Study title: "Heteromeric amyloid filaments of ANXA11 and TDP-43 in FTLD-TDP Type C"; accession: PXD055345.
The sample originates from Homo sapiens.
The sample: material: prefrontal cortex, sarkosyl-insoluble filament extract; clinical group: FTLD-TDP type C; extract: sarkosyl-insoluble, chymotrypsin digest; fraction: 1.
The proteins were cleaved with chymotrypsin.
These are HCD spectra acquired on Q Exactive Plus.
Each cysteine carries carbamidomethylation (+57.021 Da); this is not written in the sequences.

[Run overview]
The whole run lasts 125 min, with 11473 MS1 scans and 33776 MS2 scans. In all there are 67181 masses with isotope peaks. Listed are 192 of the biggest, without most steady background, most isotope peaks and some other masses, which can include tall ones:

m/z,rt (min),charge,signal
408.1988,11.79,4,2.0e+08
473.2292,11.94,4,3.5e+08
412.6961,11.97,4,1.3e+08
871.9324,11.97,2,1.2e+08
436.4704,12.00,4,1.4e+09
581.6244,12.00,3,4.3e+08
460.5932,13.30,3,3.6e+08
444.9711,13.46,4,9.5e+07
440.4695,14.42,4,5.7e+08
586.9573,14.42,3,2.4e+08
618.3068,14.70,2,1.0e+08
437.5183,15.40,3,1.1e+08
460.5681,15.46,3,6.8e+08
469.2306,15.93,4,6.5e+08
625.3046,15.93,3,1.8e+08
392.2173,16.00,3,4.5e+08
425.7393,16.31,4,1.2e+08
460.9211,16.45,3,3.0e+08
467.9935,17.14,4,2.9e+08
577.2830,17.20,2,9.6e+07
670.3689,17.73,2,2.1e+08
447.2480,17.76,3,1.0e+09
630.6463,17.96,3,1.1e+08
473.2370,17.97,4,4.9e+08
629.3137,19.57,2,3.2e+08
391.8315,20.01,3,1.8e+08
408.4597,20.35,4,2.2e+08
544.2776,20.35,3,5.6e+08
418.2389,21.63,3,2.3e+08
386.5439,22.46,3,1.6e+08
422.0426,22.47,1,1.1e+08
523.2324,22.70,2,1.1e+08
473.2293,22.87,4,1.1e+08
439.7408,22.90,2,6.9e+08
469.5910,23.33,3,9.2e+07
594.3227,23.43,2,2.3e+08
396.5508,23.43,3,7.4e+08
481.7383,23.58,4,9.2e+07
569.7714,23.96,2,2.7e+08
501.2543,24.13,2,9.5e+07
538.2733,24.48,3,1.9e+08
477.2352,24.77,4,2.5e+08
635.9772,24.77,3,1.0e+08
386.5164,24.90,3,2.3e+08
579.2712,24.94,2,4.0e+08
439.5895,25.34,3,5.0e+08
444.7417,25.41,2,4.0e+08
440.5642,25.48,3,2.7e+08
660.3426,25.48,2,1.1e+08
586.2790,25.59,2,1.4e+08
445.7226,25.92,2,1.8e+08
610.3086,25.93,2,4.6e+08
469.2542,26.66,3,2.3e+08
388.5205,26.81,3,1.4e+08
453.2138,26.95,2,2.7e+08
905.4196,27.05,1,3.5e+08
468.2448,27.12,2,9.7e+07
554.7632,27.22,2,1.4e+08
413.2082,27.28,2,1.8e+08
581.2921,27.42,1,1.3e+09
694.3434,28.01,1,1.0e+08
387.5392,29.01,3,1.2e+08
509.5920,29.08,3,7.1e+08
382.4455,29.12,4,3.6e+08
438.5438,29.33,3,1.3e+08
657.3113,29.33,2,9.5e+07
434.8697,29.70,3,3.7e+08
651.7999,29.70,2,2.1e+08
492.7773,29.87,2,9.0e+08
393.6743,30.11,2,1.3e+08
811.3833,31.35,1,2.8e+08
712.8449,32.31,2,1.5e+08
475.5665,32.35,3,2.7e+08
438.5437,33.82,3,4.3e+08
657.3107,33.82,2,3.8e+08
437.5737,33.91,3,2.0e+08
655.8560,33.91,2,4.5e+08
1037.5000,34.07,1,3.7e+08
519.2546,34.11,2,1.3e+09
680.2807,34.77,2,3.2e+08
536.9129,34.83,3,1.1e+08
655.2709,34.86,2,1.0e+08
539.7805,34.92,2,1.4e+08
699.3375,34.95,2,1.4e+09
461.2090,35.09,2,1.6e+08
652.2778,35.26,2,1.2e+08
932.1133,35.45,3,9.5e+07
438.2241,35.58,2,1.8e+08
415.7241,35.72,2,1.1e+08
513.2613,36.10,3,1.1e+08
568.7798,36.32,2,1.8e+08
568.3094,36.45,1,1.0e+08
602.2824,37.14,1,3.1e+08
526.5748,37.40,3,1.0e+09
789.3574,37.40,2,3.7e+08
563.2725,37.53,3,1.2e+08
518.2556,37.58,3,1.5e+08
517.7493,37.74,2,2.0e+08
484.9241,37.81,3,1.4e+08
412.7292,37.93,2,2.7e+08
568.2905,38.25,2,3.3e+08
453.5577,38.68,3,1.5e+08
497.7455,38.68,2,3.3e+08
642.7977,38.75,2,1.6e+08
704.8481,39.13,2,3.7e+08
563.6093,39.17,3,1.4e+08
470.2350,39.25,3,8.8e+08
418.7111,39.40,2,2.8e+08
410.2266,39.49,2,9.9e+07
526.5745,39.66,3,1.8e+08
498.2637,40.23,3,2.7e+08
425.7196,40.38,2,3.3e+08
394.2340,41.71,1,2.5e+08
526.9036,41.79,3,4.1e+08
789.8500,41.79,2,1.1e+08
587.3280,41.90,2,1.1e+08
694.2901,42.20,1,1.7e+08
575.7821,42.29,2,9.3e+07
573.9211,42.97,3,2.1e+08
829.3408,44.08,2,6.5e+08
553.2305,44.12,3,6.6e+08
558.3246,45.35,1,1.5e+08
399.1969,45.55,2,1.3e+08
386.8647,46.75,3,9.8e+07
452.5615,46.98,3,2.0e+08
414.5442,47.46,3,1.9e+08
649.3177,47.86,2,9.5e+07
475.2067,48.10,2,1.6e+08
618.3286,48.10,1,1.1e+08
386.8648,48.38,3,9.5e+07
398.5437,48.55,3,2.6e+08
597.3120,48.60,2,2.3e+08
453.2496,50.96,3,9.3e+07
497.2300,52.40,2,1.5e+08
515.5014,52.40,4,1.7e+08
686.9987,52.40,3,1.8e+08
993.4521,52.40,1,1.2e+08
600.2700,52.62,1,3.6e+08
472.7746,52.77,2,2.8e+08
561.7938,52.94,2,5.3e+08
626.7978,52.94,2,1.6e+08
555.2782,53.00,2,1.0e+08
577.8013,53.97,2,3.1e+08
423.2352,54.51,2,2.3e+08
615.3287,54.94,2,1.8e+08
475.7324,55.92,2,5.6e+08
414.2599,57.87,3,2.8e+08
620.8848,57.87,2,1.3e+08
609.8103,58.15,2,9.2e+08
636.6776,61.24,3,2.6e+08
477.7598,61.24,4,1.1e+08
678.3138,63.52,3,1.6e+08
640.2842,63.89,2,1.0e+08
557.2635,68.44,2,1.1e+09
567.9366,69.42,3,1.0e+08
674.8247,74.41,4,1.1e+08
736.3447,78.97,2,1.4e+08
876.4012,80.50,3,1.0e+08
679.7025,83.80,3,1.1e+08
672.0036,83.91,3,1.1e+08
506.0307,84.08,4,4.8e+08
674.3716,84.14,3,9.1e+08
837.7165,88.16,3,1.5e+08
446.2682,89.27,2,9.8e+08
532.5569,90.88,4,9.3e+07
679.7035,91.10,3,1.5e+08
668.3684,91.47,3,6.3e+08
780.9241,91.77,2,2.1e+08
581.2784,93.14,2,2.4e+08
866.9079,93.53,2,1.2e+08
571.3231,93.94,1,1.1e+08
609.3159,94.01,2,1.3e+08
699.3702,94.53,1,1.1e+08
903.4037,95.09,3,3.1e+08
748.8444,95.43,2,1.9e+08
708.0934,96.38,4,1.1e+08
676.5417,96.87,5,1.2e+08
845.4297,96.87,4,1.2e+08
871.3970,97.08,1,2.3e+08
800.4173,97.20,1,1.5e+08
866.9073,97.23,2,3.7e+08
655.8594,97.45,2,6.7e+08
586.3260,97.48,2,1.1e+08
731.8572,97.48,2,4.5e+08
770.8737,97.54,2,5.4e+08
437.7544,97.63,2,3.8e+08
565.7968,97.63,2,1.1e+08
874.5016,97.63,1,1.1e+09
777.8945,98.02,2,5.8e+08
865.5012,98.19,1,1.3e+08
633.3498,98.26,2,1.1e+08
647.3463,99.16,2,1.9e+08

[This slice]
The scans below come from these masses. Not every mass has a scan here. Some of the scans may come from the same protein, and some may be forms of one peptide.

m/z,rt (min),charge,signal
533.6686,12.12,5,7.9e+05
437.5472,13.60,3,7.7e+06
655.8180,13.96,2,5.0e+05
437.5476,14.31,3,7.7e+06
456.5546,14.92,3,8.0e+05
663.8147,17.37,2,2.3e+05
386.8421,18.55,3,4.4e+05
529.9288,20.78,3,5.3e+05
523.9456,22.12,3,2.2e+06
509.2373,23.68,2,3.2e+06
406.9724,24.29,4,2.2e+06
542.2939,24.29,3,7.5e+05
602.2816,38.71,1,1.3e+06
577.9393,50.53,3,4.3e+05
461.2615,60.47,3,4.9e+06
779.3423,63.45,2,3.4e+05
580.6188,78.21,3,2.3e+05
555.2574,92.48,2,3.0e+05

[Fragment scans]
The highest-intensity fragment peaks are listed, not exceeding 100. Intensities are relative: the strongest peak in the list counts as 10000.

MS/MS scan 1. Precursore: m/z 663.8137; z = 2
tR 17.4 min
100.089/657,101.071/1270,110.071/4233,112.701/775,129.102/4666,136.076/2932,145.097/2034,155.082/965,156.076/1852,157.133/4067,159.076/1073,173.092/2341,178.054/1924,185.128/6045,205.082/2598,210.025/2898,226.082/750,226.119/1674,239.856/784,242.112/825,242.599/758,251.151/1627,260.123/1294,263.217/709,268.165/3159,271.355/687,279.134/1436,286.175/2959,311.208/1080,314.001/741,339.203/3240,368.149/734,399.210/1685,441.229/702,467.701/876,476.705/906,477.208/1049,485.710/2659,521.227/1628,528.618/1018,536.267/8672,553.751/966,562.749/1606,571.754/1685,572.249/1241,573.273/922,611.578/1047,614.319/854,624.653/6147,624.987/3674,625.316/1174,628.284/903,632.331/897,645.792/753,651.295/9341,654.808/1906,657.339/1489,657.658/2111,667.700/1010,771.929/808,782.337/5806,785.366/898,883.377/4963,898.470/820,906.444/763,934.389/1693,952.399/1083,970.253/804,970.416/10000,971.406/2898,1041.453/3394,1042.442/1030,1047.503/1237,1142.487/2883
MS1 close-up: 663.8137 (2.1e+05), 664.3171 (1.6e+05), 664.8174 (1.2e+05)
Annotation:
H immonium	110.071
int AT-CO	145.097
int AT-H2O	155.082
y1	156.076
a2	157.133
int AS	159.076
int AT	173.092
b2	185.128
int TAS-H2O	242.112
int TAS	260.123
b3-H2O	268.165
b3	286.175
b4-H2O	339.203
y8-H2O^2	476.705
y8-H2O^2 iso1	477.208
y8^2	485.710
y9^2	521.227
y4	536.267
y10-H2O^2	562.749
y10^2	571.754
y5	651.295
parent-H2O^2	654.808
y6	782.337
y7	883.377
y8-H2O	952.399
y8	970.416
y9	1041.453
y10	1142.487
Top candidate: LATASTMDH(ox)ARH, medium, 80%; else LATASTMDHARH(ox), very low, 15%
The site of the modification is ambiguous.

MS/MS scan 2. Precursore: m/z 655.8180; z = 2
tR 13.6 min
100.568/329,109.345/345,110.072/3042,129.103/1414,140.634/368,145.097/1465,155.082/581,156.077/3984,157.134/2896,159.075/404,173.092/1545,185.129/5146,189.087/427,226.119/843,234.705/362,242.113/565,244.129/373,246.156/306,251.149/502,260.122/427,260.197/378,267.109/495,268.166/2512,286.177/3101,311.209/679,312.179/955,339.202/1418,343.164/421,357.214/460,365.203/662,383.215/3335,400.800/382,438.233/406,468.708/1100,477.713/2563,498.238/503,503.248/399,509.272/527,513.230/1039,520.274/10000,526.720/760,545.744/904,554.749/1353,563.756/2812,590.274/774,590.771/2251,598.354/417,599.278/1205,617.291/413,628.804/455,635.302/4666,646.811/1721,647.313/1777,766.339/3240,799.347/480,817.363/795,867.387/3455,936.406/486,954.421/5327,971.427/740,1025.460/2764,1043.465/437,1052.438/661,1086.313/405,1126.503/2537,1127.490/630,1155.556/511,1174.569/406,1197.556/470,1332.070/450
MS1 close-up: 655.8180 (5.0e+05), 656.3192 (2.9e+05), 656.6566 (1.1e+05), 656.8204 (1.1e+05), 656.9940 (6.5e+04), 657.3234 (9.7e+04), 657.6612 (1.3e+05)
Annotation:
H immonium	110.072
int AT-CO	145.097
int AT-H2O	155.082
y1	156.077
a2	157.134
int AS	159.075
int AT	173.092
b2	185.129
int ST	189.087
int ATA-H2O	226.119
int TAS-H2O	242.113
int ATA	244.129
int TAS	260.122
b3-H2O	268.166
b3	286.177
y2	312.179
b4-H2O	339.202
b4	357.214
y3-H2O	365.203
y3	383.215
y8-H2O^2	468.708
y8^2	477.713
y4-NH3	503.248
y9^2	513.230
y4	520.274
y10-H2O^2	554.749
y10^2	563.756
y11-H2O^2	590.274
y11^2	599.278
y5-H2O	617.291
y5	635.302
parent-H2O^2	646.811
parent-NH3^2	647.313
y6	766.339
y7	867.387
y8-H2O	936.406
y8	954.421
y9	1025.460
y10	1126.503
b11	1155.556
y11	1197.556
Top candidate: LATASTMDHARH, high, 99%

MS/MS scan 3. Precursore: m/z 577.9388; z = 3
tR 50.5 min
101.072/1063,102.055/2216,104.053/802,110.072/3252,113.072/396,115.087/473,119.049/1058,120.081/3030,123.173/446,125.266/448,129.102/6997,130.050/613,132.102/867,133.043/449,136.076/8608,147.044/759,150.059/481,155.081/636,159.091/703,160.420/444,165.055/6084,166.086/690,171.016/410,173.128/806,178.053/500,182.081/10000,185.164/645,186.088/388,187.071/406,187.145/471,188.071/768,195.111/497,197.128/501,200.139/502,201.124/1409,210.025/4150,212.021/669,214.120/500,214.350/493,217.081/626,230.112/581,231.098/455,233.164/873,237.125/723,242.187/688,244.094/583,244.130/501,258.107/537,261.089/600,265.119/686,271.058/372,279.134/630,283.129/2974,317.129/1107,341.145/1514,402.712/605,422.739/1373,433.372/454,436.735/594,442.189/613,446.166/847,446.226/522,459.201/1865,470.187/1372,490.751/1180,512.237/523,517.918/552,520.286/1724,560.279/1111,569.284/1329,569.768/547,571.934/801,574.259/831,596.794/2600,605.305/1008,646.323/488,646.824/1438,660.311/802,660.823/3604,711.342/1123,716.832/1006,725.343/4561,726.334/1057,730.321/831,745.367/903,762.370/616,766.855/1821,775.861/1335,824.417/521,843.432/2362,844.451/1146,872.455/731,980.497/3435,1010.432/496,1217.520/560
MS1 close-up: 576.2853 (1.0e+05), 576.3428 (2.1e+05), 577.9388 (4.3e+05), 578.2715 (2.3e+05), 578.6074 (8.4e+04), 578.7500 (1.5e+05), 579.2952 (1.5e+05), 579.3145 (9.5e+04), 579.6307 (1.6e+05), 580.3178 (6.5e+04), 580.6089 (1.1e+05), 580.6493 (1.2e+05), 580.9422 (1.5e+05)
Annotation:
Q immonium	101.072
E immonium	102.055
M immonium	104.053
H immonium	110.072
Y immonium	136.076
y1	182.081
y2-H2O	265.119
y2	283.129
int GMQ	317.129
int PDQ	341.145
int GMQE	446.166
int PDQE	470.187
b9^2	490.751
parent-H2O^3	571.934
b5	574.259
b11^2	596.794
b12^2	660.823
b13-NH3^2	716.832
b13^2	725.343
b14-H2O^2	766.855
b14^2	775.861
b8	843.432
b9	980.497
Top candidate: KGMQELGVHPDQETY, high, 99%

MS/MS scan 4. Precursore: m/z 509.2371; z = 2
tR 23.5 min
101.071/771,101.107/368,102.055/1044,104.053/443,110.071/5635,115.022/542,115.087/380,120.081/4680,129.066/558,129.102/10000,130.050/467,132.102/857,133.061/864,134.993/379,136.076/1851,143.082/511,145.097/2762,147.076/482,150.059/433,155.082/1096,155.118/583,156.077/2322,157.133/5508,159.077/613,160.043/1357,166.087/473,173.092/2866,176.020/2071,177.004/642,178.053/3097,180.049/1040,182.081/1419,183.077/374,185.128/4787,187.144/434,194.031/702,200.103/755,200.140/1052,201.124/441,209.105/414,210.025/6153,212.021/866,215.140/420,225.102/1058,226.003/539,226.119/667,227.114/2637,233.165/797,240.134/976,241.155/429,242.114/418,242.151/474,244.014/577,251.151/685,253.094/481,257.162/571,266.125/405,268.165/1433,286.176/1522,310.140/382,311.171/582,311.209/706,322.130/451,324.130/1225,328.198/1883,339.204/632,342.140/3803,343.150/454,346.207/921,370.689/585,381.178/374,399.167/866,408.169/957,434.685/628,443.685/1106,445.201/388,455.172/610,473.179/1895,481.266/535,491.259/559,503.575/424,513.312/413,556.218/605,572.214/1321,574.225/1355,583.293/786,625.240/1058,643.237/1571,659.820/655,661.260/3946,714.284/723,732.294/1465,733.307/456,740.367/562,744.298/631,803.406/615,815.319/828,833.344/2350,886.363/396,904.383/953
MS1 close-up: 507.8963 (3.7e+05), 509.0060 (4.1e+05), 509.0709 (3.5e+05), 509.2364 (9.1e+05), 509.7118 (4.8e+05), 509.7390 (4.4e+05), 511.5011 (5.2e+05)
Against scan 2, this peptide measures about 293.16 Da lighter. The peaks in common include scan 2's b2 and b3. Shifted by that mass: scan 2's y4 to 227.114 (y2 here), y5 to 342.140 (y3 here), y6 to 473.179 (y4 here), y7 to 574.225 (y5 here), y8 to 661.260 (y6 here).
Annotation:
M immonium	104.053
H immonium	110.071
a2	157.133
b2	185.128
y2-H2O	209.105
y2	227.114
b3-H2O	268.165
b3	286.176
y6-H2O^2	322.130
y3-H2O	324.130
b4-H2O	339.204
y3	342.140
y8-H2O^2	408.169
y9-H2O^2	443.685
y4-H2O	455.172
y4	473.179
y5-H2O	556.218
y5	574.225
y6	661.260
y7-H2O	714.284
y7	732.294
y8	833.344
y9-H2O	886.363
y9	904.383
Top candidate: LATASTMDHA, high, 99%

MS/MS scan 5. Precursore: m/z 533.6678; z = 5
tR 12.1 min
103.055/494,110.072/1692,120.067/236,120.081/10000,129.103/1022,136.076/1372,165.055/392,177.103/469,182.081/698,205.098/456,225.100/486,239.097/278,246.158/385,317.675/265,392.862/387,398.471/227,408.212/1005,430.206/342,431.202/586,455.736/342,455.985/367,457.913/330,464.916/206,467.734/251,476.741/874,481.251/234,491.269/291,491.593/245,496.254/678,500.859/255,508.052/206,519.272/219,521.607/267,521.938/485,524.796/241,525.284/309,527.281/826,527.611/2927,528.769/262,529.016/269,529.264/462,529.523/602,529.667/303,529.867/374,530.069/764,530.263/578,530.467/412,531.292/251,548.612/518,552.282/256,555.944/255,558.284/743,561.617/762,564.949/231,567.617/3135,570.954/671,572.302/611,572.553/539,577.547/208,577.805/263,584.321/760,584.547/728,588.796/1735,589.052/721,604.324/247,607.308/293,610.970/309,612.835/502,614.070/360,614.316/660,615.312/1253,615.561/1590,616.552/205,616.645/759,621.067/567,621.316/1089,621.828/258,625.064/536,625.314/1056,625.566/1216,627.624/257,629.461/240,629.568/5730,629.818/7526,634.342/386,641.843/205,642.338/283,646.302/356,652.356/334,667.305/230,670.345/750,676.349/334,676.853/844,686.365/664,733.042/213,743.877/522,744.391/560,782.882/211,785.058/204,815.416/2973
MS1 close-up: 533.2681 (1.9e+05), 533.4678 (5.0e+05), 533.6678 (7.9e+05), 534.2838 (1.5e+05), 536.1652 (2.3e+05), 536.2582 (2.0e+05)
Annotation:
H immonium	110.072
F immonium	120.081
Y immonium	136.076
a2	177.103
y1	182.081
b2	205.098
y10^3	392.862
y7^2	408.212
y11^3	431.202
b14^3	457.913
y8-H2O^2	467.734
y8^2	476.741
b15^3	496.254
parent-H2O^5	529.667
parent-NH3^5	529.867
parent-NH3^5 iso1	530.069
b17^3	570.954
y10^2	588.796
b18^3	616.645
int PARTAH	634.342
y11^2	646.302
b14^2	686.365
b15^2	743.877
y7	815.416
Top candidate: FGGDRGAPKRGSGKDSHHPARTAHY with an M+2 precursor, fairly high, 90%

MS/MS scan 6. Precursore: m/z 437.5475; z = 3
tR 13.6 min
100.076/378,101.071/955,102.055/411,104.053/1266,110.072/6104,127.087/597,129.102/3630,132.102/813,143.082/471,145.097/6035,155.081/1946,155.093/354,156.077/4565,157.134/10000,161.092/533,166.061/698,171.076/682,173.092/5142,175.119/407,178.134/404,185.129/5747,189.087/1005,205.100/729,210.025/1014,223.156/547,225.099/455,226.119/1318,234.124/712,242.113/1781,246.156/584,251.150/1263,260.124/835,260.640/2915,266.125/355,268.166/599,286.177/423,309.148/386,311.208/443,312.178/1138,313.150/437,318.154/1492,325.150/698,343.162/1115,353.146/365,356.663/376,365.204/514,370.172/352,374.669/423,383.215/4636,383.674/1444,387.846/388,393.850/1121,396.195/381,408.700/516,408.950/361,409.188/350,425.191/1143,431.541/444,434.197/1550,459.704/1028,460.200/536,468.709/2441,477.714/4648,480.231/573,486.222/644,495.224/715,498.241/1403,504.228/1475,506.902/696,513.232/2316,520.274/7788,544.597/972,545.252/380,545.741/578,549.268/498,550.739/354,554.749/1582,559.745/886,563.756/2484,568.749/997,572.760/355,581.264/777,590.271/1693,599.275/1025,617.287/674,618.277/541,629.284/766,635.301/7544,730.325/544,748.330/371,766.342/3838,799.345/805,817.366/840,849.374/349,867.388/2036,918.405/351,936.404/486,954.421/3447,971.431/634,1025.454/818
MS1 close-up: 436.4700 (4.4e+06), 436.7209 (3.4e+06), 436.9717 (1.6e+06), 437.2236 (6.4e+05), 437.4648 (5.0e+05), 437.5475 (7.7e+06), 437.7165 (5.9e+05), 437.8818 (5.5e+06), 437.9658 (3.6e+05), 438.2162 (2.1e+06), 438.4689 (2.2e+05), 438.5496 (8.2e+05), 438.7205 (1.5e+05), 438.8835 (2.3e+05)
Same neutral mass as scan 2, at another charge and at about the same time. Recurring here: scan 2's y6, y7, y8, y8^2, y9, y9^2, y10^2 and y11^2.
Annotation:
M immonium	104.053
H immonium	110.072
int AT-CO	145.097
int AT-H2O	155.081
y1	156.077
a2	157.134
int ST-CO	161.092
int ST-H2O	171.076
int AT	173.092
b2	185.129
int ST	189.087
int TAS-H2O	242.113
int TAS	260.124
y4^2	260.640
b3-H2O	268.166
b3	286.177
y5-H2O^2	309.148
y2	312.178
y5^2	318.154
y3-H2O	365.204
y6-H2O^2	374.669
y3	383.215
y6^2	383.674
y7-H2O^2	425.191
parent-H2O^3	431.541
y7^2	434.197
y8-H2O^2	468.709
y8^2	477.714
int DHAR	480.231
y9-H2O^2	504.228
y9^2	513.232
y4	520.274
y10-H2O^2	554.749
y10^2	563.756
y11-H2O^2	590.271
y11^2	599.275
y5-H2O	617.287
y5-NH3	618.277
y5	635.301
y6-H2O	748.330
y6	766.342
y7-H2O	849.374
y7	867.388
y8-H2O	936.404
y8	954.421
y9	1025.454
Top candidate: LATASTMDHARH, high, 99%

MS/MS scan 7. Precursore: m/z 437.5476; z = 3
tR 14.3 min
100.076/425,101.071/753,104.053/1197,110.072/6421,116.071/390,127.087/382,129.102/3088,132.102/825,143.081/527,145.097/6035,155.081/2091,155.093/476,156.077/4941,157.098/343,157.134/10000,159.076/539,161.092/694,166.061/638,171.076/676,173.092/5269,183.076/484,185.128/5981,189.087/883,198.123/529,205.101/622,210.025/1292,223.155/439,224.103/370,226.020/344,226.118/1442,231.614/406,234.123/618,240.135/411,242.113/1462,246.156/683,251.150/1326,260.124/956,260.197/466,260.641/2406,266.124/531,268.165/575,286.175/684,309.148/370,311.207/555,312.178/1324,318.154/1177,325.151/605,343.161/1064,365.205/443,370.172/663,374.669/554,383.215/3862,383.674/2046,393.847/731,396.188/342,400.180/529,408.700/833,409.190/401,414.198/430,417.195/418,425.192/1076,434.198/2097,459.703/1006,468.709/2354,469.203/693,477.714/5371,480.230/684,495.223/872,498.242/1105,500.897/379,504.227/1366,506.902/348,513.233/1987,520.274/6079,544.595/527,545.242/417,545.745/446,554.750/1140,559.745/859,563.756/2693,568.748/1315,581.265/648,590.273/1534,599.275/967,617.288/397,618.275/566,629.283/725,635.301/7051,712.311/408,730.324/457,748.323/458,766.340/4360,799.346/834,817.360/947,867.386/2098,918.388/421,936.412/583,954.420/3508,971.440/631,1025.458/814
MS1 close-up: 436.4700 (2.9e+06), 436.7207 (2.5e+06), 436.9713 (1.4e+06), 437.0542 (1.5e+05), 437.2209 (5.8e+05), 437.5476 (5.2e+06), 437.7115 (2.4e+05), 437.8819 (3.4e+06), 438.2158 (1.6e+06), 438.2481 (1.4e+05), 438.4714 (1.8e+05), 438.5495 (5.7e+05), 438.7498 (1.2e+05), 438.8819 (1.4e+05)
The same precursor as scan 6. Recurring here: scan 6's y7, y7^2, y8, y8^2, y9, y9^2, y10^2 and y11^2.
Annotation:
M immonium	104.053
H immonium	110.072
int AT-CO	145.097
int AT-H2O	155.081
y1	156.077
a2	157.134
int AS	159.076
int ST-CO	161.092
int ST-H2O	171.076
int AT	173.092
b2	185.128
int ST	189.087
int TAS-H2O	242.113
int TAS	260.124
y4^2	260.641
b3-H2O	268.165
b3	286.175
y5-H2O^2	309.148
y2	312.178
y5^2	318.154
y3-H2O	365.205
y6-H2O^2	374.669
y3	383.215
y6^2	383.674
y7-H2O^2	425.192
y7^2	434.198
y8-H2O^2	468.709
y8-NH3^2	469.203
y8^2	477.714
int DHAR	480.230
y9-H2O^2	504.227
y9^2	513.233
y4	520.274
y10-H2O^2	554.750
y10^2	563.756
y11-H2O^2	590.273
y11^2	599.275
y5-H2O	617.288
y5-NH3	618.275
y5	635.301
y6-H2O	748.323
y6	766.340
y7	867.386
y8-H2O	936.412
y8	954.420
y9	1025.458
Top candidate: LATASTMDHARH, high, 99%

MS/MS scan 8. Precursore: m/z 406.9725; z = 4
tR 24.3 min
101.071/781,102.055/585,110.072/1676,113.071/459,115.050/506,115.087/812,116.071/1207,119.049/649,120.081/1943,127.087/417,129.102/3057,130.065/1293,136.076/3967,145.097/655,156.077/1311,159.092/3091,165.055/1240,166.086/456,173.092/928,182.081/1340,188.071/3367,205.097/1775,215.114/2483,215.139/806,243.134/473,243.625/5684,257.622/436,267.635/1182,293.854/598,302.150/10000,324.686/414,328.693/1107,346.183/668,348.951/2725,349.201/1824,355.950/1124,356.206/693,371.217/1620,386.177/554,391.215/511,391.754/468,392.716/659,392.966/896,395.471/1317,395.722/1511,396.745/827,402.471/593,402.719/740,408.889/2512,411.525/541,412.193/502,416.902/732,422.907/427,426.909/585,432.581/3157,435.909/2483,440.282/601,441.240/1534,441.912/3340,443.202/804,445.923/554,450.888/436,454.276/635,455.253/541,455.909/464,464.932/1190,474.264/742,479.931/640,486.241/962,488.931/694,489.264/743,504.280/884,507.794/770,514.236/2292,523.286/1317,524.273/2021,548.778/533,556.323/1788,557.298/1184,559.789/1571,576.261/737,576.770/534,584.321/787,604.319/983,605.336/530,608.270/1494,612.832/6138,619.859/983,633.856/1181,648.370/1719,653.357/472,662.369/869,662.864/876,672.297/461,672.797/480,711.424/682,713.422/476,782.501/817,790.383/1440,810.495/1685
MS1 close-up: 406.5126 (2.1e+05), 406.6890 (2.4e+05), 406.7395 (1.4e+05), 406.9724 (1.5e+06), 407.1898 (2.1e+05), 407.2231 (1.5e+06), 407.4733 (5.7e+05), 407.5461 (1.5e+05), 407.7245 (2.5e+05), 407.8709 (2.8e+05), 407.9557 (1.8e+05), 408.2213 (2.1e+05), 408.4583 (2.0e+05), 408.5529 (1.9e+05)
Annotation:
b2	115.050
W immonium	159.092
y1	205.097
b6^2	257.622
y2	302.150
y10^3	371.217
b4	386.177
y15^4	392.716
y15^4 iso1	392.966
parent-H2O^4	402.471
parent-NH3^4	402.719
b13^3	408.889
b14^3	441.912
b5	443.202
b15^3	474.264
a6	486.241
y14^3	504.280
y9^2	507.794
b6	514.236
y15^3	523.286
b12^2	548.778
y10^2	556.323
b13-NH3^2	604.319
b13^2	612.832
b14-H2O^2	653.357
b14^2	662.369
Top candidate: GGDRGAPKRGSGKVPW, high, 99%

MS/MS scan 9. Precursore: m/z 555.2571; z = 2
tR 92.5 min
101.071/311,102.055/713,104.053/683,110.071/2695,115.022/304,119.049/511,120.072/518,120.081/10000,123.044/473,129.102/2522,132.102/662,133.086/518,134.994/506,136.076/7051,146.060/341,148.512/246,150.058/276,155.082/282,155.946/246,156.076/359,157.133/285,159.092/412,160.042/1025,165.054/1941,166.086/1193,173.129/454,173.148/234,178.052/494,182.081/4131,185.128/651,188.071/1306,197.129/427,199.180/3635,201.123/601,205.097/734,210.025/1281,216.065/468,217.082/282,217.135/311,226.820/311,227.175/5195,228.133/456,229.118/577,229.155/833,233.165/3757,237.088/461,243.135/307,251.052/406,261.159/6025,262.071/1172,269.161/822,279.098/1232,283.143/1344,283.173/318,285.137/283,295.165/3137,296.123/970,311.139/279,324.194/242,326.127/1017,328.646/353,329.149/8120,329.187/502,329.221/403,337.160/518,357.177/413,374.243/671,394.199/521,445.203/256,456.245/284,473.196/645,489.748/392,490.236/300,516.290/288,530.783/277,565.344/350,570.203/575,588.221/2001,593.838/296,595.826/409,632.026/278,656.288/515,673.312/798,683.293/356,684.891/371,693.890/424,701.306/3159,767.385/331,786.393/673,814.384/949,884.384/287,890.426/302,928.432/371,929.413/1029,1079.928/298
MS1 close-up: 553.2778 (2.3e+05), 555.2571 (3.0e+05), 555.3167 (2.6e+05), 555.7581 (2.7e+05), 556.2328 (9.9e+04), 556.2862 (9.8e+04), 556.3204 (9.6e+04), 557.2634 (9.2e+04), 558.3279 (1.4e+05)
Annotation:
M immonium	104.053
H immonium	110.071
F immonium	120.081
Y immonium	136.076
y1	182.081
y2-NH3	279.098
y2	296.123
b3	326.127
a4	445.203
int DLLN	456.245
b4	473.196
b5	588.221
a6	673.312
b6-H2O	683.293
b6	701.306
a7	786.393
b7	814.384
b8	928.432
Top candidate: MGHFDLLNY, fairly high, 95%

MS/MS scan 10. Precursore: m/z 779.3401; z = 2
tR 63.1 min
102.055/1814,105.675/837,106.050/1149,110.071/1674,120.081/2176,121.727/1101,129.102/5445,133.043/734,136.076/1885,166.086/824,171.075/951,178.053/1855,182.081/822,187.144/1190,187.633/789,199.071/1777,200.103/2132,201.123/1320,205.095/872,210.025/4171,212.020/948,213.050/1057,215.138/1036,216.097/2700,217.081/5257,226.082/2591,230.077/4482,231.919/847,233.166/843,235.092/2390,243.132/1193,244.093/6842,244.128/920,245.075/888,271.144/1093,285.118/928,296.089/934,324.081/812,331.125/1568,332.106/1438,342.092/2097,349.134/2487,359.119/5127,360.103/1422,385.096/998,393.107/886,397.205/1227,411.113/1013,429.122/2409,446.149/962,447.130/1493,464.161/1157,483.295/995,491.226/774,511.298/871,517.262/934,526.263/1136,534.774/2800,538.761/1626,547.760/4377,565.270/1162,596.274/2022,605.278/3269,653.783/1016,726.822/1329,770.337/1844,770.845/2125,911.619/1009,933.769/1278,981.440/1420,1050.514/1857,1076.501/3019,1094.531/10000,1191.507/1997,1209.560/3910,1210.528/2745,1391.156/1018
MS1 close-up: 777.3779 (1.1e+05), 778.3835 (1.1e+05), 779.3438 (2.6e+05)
Annotation: none made
Top candidate: no peptide assigned

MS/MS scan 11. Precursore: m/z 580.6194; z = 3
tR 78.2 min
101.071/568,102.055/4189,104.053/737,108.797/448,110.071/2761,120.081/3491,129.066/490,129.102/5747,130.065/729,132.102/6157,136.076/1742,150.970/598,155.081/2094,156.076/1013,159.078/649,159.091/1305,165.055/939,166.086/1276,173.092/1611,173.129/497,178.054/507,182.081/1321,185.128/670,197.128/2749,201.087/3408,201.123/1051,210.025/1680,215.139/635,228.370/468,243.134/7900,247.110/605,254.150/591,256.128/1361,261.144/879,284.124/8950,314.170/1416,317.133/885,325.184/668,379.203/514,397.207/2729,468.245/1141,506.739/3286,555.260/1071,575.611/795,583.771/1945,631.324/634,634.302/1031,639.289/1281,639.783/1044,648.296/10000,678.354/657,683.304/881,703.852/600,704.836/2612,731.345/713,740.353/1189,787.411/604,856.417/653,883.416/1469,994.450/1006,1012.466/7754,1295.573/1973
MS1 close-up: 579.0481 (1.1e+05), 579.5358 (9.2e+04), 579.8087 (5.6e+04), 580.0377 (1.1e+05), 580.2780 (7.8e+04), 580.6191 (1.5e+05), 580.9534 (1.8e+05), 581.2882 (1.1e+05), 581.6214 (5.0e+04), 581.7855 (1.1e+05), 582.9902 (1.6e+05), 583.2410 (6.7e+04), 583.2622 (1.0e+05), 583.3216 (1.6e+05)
Annotation:
E immonium	102.055
H immonium	110.071
y1	132.102
int PG	155.081
int AE-CO	173.092
int SL-CO	173.129
int LA	185.128
int AE	201.087
int SL	201.123
y2-H2O	243.134
b3-NH3	256.128
y2	261.144
int EPG	284.124
y3-H2O	314.170
int LEPG	397.207
int PGELA	468.245
b10^2	506.739
b11^2	555.260
b12^2	583.771
y6	631.324
b13-H2O^2	639.289
b13-NH3^2	639.783
b13^2	648.296
b7	683.304
b14^2	704.836
b15-H2O^2	731.345
b15^2	740.353
b9	883.416
b10-H2O	994.450
b10	1012.466
b13	1295.573
Top candidate: KGSDHSASLEPGELAEL, high, 99%

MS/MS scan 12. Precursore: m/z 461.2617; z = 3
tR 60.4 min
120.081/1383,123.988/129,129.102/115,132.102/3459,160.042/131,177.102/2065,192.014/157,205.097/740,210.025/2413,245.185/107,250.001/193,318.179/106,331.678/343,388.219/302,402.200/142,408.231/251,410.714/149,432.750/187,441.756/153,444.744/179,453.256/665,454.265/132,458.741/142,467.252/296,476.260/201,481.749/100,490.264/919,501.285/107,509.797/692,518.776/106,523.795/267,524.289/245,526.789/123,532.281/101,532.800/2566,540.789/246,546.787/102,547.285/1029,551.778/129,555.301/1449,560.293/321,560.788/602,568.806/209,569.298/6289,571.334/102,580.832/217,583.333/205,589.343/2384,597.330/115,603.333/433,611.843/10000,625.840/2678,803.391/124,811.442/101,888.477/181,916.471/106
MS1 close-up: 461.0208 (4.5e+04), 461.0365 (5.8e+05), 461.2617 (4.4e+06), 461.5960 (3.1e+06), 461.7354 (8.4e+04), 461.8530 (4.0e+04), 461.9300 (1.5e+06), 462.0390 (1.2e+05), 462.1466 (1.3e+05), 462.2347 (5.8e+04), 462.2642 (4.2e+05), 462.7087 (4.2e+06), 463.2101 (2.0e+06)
Annotation:
F immonium	120.081
y1	132.102
a2	177.102
b2	205.097
y2	245.185
b3	318.179
b7^2	432.750
b8-NH3^2	481.749
b8^2	490.264
y9-H2O^2	523.795
y9-NH3^2	524.289
y9^2	532.800
b9^2	540.789
b10-H2O^2	560.293
b10-NH3^2	560.788
b10^2	569.298
b5	571.334
y10-NH3^2	580.832
y10^2	589.343
b11^2	625.840
y7	811.442
Top candidate: GFLPRHRDTGIL, high, 99%

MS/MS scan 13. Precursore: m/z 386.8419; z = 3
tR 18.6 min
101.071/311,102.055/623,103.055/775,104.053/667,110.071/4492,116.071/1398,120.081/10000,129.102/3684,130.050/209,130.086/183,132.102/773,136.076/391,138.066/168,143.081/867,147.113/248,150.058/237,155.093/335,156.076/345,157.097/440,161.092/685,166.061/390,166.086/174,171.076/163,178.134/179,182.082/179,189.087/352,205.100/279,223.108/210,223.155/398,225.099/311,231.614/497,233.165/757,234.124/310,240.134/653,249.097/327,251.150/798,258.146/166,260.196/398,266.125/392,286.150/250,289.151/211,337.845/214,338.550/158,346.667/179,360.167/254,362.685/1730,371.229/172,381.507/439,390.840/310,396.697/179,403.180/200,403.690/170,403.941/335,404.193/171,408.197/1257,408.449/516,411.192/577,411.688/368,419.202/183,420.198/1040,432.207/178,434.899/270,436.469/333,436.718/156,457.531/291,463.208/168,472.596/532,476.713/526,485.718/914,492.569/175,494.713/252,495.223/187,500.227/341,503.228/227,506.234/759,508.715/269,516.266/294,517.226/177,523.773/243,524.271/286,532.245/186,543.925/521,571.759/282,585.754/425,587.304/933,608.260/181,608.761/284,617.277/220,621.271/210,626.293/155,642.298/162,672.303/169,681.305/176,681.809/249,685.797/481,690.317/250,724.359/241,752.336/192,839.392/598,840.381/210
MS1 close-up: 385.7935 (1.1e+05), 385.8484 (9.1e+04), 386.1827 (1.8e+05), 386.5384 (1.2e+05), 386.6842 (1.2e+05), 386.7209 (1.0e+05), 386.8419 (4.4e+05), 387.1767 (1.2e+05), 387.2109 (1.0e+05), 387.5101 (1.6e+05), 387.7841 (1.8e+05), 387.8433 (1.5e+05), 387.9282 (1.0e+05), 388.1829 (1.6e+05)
Annotation:
M immonium	104.053
H immonium	110.071
F immonium	120.081
a2	161.092
y1	166.086
b2-H2O	171.076
b2	189.087
y2	223.108
y3	360.167
y6^2	362.685
y7-H2O^2	411.192
y7-NH3^2	411.688
y7^2	420.198
y8-H2O^2	476.713
y8^2	485.718
y4	516.266
y5	587.304
y6	724.359
y7	839.392
Top candidate: STMDHARHGF, high, 99%

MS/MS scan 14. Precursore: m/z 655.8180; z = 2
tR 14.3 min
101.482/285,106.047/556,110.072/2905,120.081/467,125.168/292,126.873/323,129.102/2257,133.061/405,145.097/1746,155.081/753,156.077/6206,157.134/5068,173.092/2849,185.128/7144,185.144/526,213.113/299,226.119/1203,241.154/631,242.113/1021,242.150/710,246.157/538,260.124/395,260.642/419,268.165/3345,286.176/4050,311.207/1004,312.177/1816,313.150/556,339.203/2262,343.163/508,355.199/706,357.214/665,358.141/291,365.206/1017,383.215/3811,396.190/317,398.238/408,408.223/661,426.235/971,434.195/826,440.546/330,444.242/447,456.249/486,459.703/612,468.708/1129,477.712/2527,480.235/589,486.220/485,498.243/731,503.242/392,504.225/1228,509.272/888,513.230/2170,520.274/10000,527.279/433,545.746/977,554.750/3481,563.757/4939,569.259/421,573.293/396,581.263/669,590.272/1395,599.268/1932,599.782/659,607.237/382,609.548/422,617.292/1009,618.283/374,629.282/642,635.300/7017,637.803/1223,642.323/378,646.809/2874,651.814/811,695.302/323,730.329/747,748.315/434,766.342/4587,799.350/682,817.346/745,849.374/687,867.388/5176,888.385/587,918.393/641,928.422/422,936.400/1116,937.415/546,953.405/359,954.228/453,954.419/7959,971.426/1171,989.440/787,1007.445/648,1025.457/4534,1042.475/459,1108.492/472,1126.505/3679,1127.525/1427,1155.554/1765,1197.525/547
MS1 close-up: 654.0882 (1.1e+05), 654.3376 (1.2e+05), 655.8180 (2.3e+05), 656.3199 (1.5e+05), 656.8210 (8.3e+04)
Same precursor as scan 2. Shared peaks include that scan's y7, y8, y8^2, y9, y9^2, y10, y10^2 and y11^2.
Annotation:
H immonium	110.072
int AT-CO	145.097
int AT-H2O	155.081
y1	156.077
a2	157.134
int AT	173.092
b2	185.128
int TAS-H2O	242.113
int TAS	260.124
b3-H2O	268.165
b3	286.176
y2	312.177
b4-H2O	339.203
b4	357.214
y3-H2O	365.206
y3	383.215
b5-H2O	426.235
y7^2	434.195
b5	444.242
y8-H2O^2	468.708
y8^2	477.712
int DHAR	480.235
y4-NH3	503.242
y9-H2O^2	504.225
y9^2	513.230
y4	520.274
b6-H2O	527.279
y10-H2O^2	554.750
y10^2	563.757
y11-H2O^2	590.272
y11^2	599.268
y5-H2O	617.292
y5	635.300
parent-H2O^2	646.809
y6	766.342
y7-H2O	849.374
y7	867.388
b9	928.422
y8-H2O	936.400
y8	954.419
y9-H2O	1007.445
y9	1025.457
y10-H2O	1108.492
y10	1126.505
b11	1155.554
Top candidate: LATASTMDHARH, high, 99%

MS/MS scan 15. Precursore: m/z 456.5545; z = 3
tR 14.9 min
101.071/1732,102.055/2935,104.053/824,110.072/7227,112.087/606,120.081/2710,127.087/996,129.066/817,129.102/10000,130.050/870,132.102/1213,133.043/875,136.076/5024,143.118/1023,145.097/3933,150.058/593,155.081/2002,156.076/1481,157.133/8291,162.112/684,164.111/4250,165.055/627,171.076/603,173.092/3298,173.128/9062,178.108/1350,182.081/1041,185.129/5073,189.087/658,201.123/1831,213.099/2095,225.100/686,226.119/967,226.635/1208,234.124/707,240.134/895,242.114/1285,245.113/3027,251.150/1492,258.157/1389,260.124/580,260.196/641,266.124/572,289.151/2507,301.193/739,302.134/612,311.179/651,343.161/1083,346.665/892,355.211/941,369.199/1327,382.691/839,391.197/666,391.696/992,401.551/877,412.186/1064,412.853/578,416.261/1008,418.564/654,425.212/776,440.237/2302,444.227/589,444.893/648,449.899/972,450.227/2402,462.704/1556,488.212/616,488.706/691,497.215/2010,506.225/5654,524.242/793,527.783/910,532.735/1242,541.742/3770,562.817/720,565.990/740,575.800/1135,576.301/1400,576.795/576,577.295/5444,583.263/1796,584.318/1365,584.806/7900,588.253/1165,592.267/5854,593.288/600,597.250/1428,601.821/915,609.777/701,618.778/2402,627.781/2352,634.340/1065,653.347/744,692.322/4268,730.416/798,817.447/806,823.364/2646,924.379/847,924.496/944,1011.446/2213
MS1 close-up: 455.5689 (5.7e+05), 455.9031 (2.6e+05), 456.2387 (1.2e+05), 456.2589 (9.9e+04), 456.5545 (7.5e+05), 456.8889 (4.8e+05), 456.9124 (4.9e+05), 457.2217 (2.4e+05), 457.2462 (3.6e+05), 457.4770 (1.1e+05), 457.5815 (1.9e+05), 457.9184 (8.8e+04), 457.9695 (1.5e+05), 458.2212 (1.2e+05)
Compared with scan 2, this peptide measures about 57.02 Da heavier. Recurring here: scan 2's b2. Shifted by that mass: scan 2's y1 to 213.099 (y2 here), y2 to 369.199 (y3 here), y3 to 440.237 (y4 here), y4 to 577.295 (y5 here), y5 to 692.322 (y6 here).
Annotation:
M immonium	104.053
H immonium	110.072
R-NH3 immonium	112.087
a2	157.133
b2	185.129
y2	213.099
int TAS-H2O	242.114
int TAS	260.124
y5^2	289.151
y6^2	346.665
y3	369.199
y7^2	412.186
y4	440.237
y9-H2O^2	497.215
y9^2	506.225
y10-H2O^2	532.735
y10^2	541.742
y5	577.295
y11-H2O^2	583.263
y11^2	592.267
y12-H2O^2	618.778
y12^2	627.781
y6	692.322
y7	823.364
y9	1011.446
Top candidate: LATASTMDHARHG, high, 99%

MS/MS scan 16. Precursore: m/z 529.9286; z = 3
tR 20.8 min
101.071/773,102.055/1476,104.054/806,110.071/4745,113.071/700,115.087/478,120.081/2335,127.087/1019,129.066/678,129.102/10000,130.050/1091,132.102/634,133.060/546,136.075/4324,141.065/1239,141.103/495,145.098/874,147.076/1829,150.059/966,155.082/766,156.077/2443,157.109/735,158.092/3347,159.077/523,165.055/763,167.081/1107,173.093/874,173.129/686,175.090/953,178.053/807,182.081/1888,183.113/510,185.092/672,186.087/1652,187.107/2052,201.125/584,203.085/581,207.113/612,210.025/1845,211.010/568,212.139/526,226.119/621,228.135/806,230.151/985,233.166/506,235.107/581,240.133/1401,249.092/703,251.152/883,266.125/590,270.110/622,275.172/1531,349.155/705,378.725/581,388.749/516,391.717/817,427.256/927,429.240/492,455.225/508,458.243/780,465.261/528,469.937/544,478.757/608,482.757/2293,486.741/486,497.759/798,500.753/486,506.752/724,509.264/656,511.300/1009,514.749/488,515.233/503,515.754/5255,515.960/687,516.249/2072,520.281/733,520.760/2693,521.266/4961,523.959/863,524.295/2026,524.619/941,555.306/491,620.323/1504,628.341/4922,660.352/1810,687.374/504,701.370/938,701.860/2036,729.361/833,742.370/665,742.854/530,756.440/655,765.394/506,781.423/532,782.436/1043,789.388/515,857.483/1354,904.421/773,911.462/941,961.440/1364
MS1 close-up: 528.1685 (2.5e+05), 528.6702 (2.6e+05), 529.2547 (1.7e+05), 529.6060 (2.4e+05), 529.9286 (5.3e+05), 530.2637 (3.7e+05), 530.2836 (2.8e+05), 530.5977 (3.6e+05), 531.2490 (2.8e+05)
Annotation:
Q immonium	101.071
E immonium	102.055
H immonium	110.071
y1-H2O	129.066
y1-NH3	130.050
Y immonium	136.075
y1	147.076
a2	158.092
b2	186.087
y2	275.172
b3	349.155
y4	511.300
y9^2	520.281
y11^2	620.323
y12^2	701.860
y8	911.462
Top candidate: NAYAEKGDIDHVKQ, fairly high, 95%

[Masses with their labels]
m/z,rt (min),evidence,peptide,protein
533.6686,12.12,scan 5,FGGDRGAPKRGSGKDSHHPARTAHY with an M+2 precursor,MBP
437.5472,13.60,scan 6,LATASTMDHARH,MBP
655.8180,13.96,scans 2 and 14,LATASTMDHARH,MBP
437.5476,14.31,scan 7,LATASTMDHARH,MBP
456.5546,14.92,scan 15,LATASTMDHARHG,MBP
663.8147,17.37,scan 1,LATASTMDH(ox)ARH (site uncertain),MBP
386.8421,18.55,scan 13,STMDHARHGF,MBP
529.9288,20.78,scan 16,NAYAEKGDIDHVKQ,LRPPRC
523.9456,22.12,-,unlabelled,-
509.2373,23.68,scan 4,LATASTMDHA,MBP
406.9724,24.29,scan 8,GGDRGAPKRGSGKVPW,a variant or close relative of MBP
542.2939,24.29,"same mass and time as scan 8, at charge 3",GGDRGAPKRGSGKVPW,a variant or close relative of MBP
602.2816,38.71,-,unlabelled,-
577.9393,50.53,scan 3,KGMQELGVHPDQETY,LRPPRC
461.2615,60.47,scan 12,GFLPRHRDTGIL,MBP
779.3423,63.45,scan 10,unlabelled,-
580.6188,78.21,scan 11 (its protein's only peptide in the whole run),KGSDHSASLEPGELAEL,NANS (rests on one peptide)
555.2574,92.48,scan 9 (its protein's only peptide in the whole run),MGHFDLLNY,SF3B5 (rests on one peptide)

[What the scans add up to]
- Scans 1, 2, 4, 5, 6, 7, 8, 12, 13, 14 and 15: 7 peptides of Myelin basic protein (MBP, P02686) or of its close relatives.
- Scans 3 and 16: 2 peptides of Leucine-rich PPR motif-containing protein, mitochondrial (LRPPRC, P42704). These scans cover residues 275-288 and 463-477 of its 1394 residues.